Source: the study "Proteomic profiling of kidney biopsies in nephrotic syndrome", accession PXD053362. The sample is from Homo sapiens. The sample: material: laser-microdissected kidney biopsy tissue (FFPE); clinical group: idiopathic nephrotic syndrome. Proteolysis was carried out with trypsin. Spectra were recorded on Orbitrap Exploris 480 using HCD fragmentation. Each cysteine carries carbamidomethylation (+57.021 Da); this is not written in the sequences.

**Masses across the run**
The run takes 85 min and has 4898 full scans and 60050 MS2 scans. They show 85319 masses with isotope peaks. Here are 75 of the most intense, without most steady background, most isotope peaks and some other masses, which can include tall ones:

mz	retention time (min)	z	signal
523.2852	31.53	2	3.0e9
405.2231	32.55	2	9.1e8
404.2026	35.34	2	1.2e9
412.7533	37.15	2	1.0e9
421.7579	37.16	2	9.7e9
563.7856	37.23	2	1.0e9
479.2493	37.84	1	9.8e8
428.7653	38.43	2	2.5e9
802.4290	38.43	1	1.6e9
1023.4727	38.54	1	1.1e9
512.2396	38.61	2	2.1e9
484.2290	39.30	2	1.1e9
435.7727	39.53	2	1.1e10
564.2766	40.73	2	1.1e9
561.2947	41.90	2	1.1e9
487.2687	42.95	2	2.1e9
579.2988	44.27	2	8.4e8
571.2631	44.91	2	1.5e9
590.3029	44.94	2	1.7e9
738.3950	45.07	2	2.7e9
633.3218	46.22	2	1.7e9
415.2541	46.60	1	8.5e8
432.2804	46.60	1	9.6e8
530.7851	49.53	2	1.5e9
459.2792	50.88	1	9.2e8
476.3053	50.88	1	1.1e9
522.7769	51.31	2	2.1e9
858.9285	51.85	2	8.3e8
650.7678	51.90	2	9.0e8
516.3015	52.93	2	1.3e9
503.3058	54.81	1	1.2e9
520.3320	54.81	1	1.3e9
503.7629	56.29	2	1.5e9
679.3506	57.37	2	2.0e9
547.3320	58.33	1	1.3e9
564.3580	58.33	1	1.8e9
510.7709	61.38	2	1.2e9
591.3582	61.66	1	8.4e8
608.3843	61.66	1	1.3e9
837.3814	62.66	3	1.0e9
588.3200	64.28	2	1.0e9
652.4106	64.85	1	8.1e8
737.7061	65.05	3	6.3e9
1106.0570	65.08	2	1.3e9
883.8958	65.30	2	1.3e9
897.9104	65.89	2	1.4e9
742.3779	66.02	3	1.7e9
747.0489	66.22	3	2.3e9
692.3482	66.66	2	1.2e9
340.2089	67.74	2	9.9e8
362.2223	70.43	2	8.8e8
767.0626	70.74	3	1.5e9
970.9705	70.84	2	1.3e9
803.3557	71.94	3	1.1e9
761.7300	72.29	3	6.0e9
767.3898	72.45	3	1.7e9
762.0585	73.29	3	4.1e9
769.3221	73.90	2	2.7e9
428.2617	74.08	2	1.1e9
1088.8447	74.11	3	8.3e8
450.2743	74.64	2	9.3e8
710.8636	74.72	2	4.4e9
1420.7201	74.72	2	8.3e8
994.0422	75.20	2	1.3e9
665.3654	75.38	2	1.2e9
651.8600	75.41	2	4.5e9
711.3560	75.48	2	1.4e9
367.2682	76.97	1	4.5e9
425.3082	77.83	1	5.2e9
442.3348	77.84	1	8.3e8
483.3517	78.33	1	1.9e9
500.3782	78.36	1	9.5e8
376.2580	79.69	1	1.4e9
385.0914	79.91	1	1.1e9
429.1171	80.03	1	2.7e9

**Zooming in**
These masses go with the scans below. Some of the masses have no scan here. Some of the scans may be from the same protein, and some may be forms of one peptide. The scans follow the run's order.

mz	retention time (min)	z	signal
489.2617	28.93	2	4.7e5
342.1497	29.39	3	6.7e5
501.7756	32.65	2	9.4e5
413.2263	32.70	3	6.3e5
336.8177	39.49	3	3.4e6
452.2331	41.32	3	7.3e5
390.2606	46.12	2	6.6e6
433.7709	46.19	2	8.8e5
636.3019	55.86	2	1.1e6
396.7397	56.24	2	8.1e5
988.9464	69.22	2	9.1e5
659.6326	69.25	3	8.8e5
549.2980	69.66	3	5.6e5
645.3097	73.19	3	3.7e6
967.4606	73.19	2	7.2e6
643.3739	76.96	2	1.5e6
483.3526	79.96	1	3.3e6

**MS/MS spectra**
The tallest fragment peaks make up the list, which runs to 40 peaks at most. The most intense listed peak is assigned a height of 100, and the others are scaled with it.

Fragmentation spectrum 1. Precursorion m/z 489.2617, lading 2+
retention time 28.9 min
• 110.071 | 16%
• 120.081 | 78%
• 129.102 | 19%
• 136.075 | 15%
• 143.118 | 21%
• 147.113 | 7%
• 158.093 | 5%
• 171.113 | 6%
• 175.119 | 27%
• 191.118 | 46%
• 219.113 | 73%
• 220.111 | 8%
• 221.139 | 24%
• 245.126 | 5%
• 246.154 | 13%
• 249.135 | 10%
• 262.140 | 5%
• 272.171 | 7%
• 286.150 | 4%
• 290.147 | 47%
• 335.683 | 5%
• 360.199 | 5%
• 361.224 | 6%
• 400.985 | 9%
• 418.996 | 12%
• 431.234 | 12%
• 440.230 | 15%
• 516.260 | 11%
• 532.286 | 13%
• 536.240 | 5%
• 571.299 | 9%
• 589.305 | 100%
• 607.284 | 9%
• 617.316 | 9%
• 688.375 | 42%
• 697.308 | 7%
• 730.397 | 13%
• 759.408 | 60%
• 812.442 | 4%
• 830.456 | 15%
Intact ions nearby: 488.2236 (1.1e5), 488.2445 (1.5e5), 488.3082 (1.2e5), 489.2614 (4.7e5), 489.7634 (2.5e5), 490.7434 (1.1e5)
Candidates: {"FAAVGTAGQR": "99%"}
Peak annotations: y1+ (175.119), y3+ (360.199), y4+ (431.234), y5+ (532.286), y6+ (589.305), y7+ (688.375), y8+ (759.408), y9+ (830.456), b2+ (219.113), b3+ (290.147), y1-NH3+ (158.093), y2-NH3+ (286.150), y6-H2O+ (571.299), y7-H2O++ (335.683), y9-H2O+ (812.442), a2+ (191.118), int. AV-CO (143.118), int. AV (171.113), imm(F) (120.081)

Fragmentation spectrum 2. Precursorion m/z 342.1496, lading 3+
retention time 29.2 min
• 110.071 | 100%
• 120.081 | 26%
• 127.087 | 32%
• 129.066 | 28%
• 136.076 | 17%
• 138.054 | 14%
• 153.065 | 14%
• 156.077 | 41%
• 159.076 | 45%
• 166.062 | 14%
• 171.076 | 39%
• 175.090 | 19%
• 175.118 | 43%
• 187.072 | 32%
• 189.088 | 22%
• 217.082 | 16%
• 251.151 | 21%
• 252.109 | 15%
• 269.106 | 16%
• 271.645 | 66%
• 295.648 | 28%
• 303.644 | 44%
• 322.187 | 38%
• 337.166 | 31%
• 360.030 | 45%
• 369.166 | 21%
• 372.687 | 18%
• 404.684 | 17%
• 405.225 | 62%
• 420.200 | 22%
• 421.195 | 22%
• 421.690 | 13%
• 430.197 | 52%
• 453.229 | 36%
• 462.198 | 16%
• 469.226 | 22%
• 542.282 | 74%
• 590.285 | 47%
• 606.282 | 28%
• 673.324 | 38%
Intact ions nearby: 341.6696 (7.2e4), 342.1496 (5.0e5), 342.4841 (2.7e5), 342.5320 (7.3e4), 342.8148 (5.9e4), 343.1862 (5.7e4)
Candidates: {"TDAM(ox)HMFR": "80%", "TDAMHM(ox)FR": "15%"}
Peak annotations for the leading candidate: y1+ (175.118), y2+ (322.187), y3+ (453.229), y4+ (590.285), y4++ (295.648), y5++ (369.166), y6++ (404.684), y7++ (462.198), b2+ (217.082), y5-CH4SO+ (673.324), y5-CH4SO++ (337.166), y6-CH4SO++ (372.687), y7-CH4SO++ (430.197), a2+ (189.088), imm(H) (110.071), imm(F) (120.081)

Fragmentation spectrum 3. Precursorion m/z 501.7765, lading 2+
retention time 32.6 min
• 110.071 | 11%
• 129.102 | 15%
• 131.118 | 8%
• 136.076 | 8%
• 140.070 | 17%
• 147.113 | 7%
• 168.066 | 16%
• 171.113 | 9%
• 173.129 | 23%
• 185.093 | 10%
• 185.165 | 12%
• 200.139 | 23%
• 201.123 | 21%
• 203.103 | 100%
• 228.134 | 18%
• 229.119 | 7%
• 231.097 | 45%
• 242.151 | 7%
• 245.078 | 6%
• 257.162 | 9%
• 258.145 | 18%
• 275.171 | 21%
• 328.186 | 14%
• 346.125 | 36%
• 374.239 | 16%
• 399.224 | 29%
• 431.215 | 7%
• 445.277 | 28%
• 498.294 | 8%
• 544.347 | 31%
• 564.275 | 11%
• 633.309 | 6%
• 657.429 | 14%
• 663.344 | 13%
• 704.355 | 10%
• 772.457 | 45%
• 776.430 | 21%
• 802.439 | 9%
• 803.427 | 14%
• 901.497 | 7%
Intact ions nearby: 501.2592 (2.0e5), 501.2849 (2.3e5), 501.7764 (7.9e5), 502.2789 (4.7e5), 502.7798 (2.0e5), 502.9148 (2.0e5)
Candidates: {"TEDIVAVQK": "99%"}
Peak annotations: y1+ (147.113), y2+ (275.171), y3+ (374.239), y4+ (445.277), y5+ (544.347), y6+ (657.429), y7+ (772.457), y8+ (901.497), b2+ (231.097), b3+ (346.125), y1-H2O+ (129.102), y2-H2O+ (257.162), y2-NH3+ (258.145), a2+ (203.103), int. VA (171.113), int. VQ-CO (200.139), int. DI-CO (201.123), int. VQ (228.134), int. DI (229.119), int. ED (245.078), int. DIV (328.186), int. DIVA (399.224)

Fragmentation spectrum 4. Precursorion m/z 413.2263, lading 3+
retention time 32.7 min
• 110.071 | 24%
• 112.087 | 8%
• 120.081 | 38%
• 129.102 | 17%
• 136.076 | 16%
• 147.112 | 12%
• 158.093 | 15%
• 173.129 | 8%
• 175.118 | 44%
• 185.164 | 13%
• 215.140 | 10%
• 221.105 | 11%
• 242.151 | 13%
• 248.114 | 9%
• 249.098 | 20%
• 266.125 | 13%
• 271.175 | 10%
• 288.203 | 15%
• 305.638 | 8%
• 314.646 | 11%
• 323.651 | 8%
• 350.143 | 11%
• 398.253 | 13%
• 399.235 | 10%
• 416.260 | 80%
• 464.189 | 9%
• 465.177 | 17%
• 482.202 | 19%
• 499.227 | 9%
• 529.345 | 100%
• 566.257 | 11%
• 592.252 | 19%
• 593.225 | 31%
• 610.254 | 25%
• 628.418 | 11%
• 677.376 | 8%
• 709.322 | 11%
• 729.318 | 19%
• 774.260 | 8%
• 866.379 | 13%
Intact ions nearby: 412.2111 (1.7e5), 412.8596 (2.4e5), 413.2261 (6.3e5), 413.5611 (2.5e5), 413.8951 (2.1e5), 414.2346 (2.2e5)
Candidates: {"QHTDQVIQLR": "99%"}
Peak annotations: y1+ (175.118), y2+ (288.203), y3+ (416.260), y4+ (529.345), y5+ (628.418), b2+ (266.125), b4+ (482.202), b5+ (610.254), b5++ (305.638), b6+ (709.322), y1-NH3+ (158.093), y2-NH3+ (271.175), y3-H2O+ (398.253), y3-NH3+ (399.235), b2-H2O+ (248.114), b2-NH3+ (249.098), b3-NH3+ (350.143), b4-H2O+ (464.189), b4-NH3+ (465.177), b5-H2O+ (592.252), b5-NH3+ (593.225), int. IQ (242.151), imm(H) (110.071), imm(R-NH3) (112.087)

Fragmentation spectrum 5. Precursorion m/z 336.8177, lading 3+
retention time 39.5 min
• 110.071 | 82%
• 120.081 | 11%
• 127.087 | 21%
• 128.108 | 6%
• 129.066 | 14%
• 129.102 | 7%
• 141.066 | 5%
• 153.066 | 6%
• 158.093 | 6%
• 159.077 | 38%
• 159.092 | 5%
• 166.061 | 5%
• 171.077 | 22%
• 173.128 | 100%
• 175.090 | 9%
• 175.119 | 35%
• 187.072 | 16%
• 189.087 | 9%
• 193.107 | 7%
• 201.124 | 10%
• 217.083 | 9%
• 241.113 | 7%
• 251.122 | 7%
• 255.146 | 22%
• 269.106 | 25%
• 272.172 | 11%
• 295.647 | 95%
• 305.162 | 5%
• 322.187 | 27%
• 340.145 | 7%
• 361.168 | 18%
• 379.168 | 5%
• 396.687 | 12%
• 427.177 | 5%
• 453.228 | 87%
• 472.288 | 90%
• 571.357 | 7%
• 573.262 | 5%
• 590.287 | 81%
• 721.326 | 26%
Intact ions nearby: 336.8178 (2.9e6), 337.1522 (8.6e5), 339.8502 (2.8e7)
Candidates: {"TDAMHMFR": "99%"}
Peak annotations: y1+ (175.119), y2+ (322.187), y3+ (453.228), y4+ (590.287), y4++ (295.647), y5+ (721.326), y5++ (361.168), y5+++ (241.113), y6++ (396.687), b2+ (217.083), y1-NH3+ (158.093), y2-NH3+ (305.162), y4-NH3+ (573.262), a2+ (189.087), int. DA-CO (159.077), int. DA (187.072), int. MH (269.106), int. AMH (340.145), imm(H) (110.071), imm(F) (120.081)

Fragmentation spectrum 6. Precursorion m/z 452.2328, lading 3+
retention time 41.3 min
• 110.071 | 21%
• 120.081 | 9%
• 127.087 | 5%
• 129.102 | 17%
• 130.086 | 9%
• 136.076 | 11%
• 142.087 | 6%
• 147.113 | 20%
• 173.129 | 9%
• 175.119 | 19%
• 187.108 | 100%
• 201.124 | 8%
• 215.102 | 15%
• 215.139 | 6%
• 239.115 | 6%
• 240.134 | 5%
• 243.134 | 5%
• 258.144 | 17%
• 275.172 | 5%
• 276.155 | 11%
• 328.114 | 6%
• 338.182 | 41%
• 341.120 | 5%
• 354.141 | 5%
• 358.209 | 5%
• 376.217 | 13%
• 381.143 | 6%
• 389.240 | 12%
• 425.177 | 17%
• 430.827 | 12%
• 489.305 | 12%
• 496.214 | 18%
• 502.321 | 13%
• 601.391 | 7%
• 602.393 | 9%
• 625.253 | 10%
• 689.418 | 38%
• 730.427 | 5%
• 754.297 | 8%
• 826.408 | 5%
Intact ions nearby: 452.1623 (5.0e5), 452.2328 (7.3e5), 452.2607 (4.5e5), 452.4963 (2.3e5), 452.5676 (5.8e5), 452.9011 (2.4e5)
Candidates: {"HTDAAEEVLLEK": "99%"}
Peak annotations: y1+ (147.113), y2+ (276.155), y3+ (389.240), y4+ (502.321), y5+ (601.391), y6+ (730.427), b2+ (239.115), b3+ (354.141), b4+ (425.177), b5+ (496.214), b6+ (625.253), b7+ (754.297), y1-H2O+ (129.102), y1-NH3+ (130.086), y2-H2O+ (258.144), imm(H) (110.071)

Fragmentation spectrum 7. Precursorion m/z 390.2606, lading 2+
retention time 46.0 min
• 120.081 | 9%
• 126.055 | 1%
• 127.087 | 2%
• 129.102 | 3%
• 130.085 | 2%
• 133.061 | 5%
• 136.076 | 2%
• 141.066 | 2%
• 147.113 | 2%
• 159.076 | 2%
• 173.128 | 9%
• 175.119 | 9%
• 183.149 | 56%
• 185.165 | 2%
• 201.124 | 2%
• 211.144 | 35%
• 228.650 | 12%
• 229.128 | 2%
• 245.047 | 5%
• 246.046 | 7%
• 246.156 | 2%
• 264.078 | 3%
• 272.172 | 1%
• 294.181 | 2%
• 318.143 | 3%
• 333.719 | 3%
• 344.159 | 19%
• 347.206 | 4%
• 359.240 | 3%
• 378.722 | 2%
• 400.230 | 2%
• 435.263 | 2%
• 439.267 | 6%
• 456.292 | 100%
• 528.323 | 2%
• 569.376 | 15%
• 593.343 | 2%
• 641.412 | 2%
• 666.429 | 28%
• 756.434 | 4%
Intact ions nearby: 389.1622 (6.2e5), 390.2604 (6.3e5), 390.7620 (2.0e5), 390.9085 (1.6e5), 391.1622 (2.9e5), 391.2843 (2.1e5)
Candidates: {"IPIPIAR": "98%"}
Peak annotations: y1+ (175.119), y2+ (246.156), y3+ (359.240), y4+ (456.292), y4++ (228.650), y5+ (569.376), y6+ (666.429), y6++ (333.719), b2+ (211.144), y2-NH3+ (229.128), y4-NH3+ (439.267), a2+ (183.149)

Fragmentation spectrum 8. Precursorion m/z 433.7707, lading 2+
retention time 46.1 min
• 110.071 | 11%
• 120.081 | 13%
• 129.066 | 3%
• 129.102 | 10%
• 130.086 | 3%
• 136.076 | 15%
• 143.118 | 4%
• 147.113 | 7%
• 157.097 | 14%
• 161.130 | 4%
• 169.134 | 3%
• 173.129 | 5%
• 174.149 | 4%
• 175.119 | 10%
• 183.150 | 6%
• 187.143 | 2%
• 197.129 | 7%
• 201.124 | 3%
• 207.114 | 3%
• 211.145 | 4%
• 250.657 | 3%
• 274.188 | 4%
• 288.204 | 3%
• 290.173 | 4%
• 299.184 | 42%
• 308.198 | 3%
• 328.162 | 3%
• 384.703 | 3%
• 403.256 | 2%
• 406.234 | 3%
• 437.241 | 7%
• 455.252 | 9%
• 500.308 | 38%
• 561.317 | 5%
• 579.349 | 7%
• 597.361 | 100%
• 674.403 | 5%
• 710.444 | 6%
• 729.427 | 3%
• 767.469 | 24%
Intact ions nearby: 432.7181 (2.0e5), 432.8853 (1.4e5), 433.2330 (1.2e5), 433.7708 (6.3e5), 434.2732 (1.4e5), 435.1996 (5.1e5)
Candidates: {"VGLPPLE(me)K": "90%"}
Peak annotations: y1+ (147.113), y2+ (290.173), y3+ (403.256), y4+ (500.308), y4++ (250.657), y5+ (597.361), y5++ (299.184), y6+ (710.444), y7+ (767.469), b2+ (157.097), y1-NH3+ (130.086), y5-H2O+ (579.349), a2+ (129.102), int. LP-CO (183.150), int. LP (211.145), int. LPP (308.198)

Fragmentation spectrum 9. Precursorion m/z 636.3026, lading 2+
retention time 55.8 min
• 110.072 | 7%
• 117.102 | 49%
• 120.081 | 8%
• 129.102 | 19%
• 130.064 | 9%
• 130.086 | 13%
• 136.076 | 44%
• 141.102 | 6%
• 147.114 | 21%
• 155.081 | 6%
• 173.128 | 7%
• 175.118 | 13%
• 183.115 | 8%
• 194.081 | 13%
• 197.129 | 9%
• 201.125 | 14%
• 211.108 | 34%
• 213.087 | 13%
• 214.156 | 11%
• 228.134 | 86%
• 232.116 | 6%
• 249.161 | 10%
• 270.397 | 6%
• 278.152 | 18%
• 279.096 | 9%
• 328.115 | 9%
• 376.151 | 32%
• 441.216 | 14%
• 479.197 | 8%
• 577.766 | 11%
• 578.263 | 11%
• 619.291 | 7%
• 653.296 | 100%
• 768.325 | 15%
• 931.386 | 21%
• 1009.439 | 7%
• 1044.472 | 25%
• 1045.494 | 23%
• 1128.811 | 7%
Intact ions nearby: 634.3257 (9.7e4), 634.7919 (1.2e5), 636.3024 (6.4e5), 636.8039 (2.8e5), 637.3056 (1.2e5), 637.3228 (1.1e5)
Candidates: {"VQLYDPDYMK": "99%"}
Peak annotations: y1+ (147.114), y2+ (278.152), y3+ (441.216), y5+ (653.296), y6+ (768.325), y7+ (931.386), y8+ (1044.472), b2+ (228.134), y1-H2O+ (129.102), y1-NH3+ (130.086), y6-NH3++ (376.151), y9-H2O++ (577.766), b2-NH3+ (211.108), int. DP (213.087), int. YD (279.096), int. DPD (328.115), imm(Y) (136.076), y9-H2O++ M+1 (578.263)

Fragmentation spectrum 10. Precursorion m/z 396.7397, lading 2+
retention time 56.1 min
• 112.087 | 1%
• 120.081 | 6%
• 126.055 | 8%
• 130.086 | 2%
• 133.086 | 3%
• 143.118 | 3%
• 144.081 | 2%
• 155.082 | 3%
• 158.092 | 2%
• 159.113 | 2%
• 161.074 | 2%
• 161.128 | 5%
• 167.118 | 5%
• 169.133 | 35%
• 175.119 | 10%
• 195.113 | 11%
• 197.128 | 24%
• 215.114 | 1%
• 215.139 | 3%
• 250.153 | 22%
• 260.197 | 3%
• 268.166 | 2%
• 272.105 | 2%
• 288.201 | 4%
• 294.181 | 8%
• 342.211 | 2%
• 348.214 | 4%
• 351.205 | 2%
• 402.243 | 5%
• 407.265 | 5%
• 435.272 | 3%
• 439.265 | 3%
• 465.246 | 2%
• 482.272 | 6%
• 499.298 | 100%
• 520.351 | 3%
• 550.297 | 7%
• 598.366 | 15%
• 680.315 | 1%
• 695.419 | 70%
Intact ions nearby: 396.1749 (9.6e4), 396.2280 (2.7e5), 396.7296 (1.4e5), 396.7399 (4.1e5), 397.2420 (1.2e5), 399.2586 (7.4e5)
Candidates: {"PPVPGIGR": "99%"}
Peak annotations: y1+ (175.119), y4+ (402.243), y5+ (499.298), y5++ (250.153), y6+ (598.366), y7+ (695.419), y7++ (348.214), b2+ (195.113), b3+ (294.181), y1-NH3+ (158.092), y2-NH3+ (215.114), y5-NH3+ (482.272), a2+ (167.118), int. PG (155.082), int. PV-CO (169.133), int. PV (197.128), int. PGI (268.166), imm(R-NH3) (112.087)

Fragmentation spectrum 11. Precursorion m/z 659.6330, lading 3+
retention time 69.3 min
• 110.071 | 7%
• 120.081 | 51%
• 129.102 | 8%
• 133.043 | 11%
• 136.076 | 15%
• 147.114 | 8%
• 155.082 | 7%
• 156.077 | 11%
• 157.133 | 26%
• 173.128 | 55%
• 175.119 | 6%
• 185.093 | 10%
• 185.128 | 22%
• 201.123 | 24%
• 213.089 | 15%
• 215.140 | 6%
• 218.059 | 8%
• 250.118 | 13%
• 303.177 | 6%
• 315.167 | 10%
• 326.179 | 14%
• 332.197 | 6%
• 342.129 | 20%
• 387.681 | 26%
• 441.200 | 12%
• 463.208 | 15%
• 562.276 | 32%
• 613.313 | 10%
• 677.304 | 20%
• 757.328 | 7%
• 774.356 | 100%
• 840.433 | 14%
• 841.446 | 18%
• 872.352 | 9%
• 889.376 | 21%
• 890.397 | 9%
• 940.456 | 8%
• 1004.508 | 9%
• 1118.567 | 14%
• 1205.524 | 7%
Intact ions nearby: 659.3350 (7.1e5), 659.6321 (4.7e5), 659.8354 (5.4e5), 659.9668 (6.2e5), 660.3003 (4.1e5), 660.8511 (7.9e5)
Candidates: {"ALFPDEVGCVDPDVCQR": "99%"}
Peak annotations: y1+ (175.119), y2+ (303.177), y3+ (463.208), y4+ (562.276), y5+ (677.304), y6+ (774.356), y6++ (387.681), y7+ (889.376), b2+ (185.128), b3+ (332.197), y6-NH3+ (757.328), y7-NH3+ (872.352), a2+ (157.133), int. GC (218.059), int. PDE (342.129), int. PDEV (441.200), imm(F) (120.081), imm(C(cam)) (133.043)

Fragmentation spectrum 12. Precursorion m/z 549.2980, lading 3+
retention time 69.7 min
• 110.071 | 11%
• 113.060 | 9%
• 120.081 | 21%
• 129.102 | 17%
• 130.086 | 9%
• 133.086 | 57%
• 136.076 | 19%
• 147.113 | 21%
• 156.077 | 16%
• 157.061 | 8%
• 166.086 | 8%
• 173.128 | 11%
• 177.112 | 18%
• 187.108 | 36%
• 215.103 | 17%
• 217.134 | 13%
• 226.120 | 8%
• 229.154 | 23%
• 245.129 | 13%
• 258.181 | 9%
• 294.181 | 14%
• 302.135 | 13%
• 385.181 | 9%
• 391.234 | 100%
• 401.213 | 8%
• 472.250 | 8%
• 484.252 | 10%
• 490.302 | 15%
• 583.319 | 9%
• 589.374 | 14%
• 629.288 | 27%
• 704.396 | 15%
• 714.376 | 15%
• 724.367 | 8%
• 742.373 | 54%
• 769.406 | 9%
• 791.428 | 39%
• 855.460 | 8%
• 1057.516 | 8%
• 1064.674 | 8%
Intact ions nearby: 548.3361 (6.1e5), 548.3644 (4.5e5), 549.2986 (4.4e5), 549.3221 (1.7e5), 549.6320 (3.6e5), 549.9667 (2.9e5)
Candidates: {"KAQDEGLLSDVVPFK": "99%"}
Peak annotations: y1+ (147.113), y2+ (294.181), y3+ (391.234), y4+ (490.302), y5+ (589.374), y6+ (704.396), y7+ (791.428), b6+ (629.288), b7+ (742.373), b8+ (855.460), b10+ (1057.516), y1-H2O+ (129.102), y1-NH3+ (130.086), b7-H2O+ (724.367), a7+ (714.376), int. DV-CO (187.108), int. DV (215.103), int. PF-CO (217.134), int. PF (245.129), int. SDV (302.135), imm(F) (120.081)

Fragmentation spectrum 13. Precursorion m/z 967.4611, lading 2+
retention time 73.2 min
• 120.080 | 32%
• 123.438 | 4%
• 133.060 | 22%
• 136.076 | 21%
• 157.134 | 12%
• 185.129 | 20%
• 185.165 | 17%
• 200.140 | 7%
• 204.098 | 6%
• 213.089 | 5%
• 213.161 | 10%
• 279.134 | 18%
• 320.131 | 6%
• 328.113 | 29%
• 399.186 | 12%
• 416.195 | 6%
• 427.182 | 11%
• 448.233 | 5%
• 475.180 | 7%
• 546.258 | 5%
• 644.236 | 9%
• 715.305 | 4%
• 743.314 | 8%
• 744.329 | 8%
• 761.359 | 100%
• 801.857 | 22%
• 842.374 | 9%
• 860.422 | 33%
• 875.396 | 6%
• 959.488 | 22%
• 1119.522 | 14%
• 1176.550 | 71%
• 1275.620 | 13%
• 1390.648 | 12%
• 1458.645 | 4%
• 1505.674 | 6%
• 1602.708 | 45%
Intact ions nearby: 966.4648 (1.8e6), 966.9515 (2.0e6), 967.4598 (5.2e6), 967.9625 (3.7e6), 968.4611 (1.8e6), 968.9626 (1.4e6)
Candidates: {"ALFPDDVGCVVPSECLR": "99%"}
Peak annotations: y3+ (448.233), y6+ (761.359), y7+ (860.422), y8+ (959.488), y9+ (1119.522), y10+ (1176.550), y11+ (1275.620), y12+ (1390.648), y13+ (1505.674), y14+ (1602.708), y14++ (801.857), y15++ (875.396), b2+ (185.129), y6-NH3+ (744.329), a2+ (157.134), int. PD (213.089), int. PDD (328.113), int. VGCV (416.195), int. PDDV (427.182), int. FPDD (475.180), int. PDDVGC (644.236), imm(F) (120.080)

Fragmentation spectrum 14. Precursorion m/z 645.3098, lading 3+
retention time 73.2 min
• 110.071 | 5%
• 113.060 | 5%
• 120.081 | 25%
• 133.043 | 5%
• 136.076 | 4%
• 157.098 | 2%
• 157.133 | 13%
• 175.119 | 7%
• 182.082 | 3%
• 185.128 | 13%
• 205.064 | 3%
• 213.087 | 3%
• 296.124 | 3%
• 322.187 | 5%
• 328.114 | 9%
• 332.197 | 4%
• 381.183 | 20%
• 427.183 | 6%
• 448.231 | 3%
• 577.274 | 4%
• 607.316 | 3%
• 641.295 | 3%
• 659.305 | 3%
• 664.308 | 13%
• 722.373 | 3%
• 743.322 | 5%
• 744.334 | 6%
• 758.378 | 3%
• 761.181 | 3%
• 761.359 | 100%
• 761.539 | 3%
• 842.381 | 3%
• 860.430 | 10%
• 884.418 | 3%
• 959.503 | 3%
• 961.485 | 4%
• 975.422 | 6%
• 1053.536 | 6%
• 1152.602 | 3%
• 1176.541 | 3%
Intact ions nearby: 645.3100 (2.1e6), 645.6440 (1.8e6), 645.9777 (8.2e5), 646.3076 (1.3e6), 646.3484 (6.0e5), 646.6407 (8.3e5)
The same neutral mass as scan 13, at another charge and at about the same time. Recurring here: that scan's b2+, y3+, y6+, y7+, y8+ and y10+.
Candidates: {"ALFPDDVGCVVPSECLR": "99%"}
Peak annotations: y1+ (175.119), y3+ (448.231), y4+ (577.274), y5+ (664.308), y6+ (761.359), y6++ (381.183), y7+ (860.430), y8+ (959.503), y10+ (1176.541), b2+ (185.128), b3+ (332.197), b6+ (659.305), b7+ (758.378), b9+ (975.422), y6-NH3+ (744.334), b6-H2O+ (641.295), a2+ (157.133), int. VG (157.098), int. PD (213.087), int. PDD (328.114), int. PDDV (427.183), imm(F) (120.081), imm(C(cam)) (133.043)

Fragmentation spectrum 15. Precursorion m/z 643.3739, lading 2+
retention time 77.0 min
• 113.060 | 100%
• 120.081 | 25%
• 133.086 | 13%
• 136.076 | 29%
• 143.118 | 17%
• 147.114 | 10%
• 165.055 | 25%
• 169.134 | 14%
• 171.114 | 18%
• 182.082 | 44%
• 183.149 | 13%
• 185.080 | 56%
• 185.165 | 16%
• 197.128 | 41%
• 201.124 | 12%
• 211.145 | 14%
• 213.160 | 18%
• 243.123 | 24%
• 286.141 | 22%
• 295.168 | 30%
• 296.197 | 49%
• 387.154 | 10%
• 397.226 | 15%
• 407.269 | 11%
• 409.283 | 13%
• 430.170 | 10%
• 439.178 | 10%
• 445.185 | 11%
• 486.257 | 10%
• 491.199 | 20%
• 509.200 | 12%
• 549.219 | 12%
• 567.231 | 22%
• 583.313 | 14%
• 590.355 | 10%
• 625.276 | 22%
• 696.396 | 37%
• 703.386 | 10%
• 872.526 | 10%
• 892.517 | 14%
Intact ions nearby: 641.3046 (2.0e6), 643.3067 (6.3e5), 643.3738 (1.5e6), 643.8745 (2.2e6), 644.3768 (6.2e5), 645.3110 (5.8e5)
Candidates: {"VADLSPIPVVLY": "99%"}
Peak annotations: y1+ (182.082), y2+ (295.168), y5+ (590.355), b2+ (171.114), b3+ (286.141), b5+ (486.257), b6+ (583.313), b7+ (696.396), b9+ (892.517), a2+ (143.118), int. PVV (296.197), int. PIPV (407.269), int. IPVV (409.283), imm(Y) (136.076)

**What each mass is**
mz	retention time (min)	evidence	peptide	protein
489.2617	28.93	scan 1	FAAVGTAGQR	ALDH7A1
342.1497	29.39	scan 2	TDAM(ox)HMFR (site uncertain)	SLC5A10
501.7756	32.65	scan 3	TEDIVAVQK	MME
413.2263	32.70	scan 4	QHTDQVIQLR	CYP4A11 (or a close relative)
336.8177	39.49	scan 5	TDAMHMFR	SLC5A10
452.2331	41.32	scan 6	HTDAAEEVLLEK	HIBCH
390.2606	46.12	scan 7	IPIPIAR	CYP4A11 (or a close relative)
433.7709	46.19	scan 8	VGLPPLE(me)K	HADHB
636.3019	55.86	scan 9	VQLYDPDYMK	CYP4A11 (or a close relative)
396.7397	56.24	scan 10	PPVPGIGR	CYP4A11 (or a close relative)
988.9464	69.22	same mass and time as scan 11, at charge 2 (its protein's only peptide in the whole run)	ALFPDEVGCVDPDVCQR	SLC5A9 (rests on one peptide)
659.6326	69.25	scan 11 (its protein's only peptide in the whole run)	ALFPDEVGCVDPDVCQR	SLC5A9 (rests on one peptide)
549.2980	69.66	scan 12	KAQDEGLLSDVVPFK	HADHB
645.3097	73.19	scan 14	ALFPDDVGCVVPSECLR	SLC5A10
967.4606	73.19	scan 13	ALFPDDVGCVVPSECLR	SLC5A10
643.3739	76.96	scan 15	VADLSPIPVVLY	HOGA1
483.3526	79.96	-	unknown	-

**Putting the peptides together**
- Scans 2, 5, 13 and 14: 2 peptides of Sodium/mannose cotransporter SLC5A10 (SLC5A10, A0PJK1). These scans cover residues 247-254 and 324-340 of its 596 residues.
- Scans 4, 7, 9 and 10: 4 peptides of Cytochrome P450 4A11 (CYP4A11, Q02928). These scans cover residues 97-106, 261-270, 384-391 and 487-493 of its 519 residues. Each could also come from a close relative.
- Scans 8 and 12: 2 peptides of Trifunctional enzyme subunit beta, mitochondrial (HADHB, P55084). These scans cover residues 254-268 and 409-416 of its 474 residues.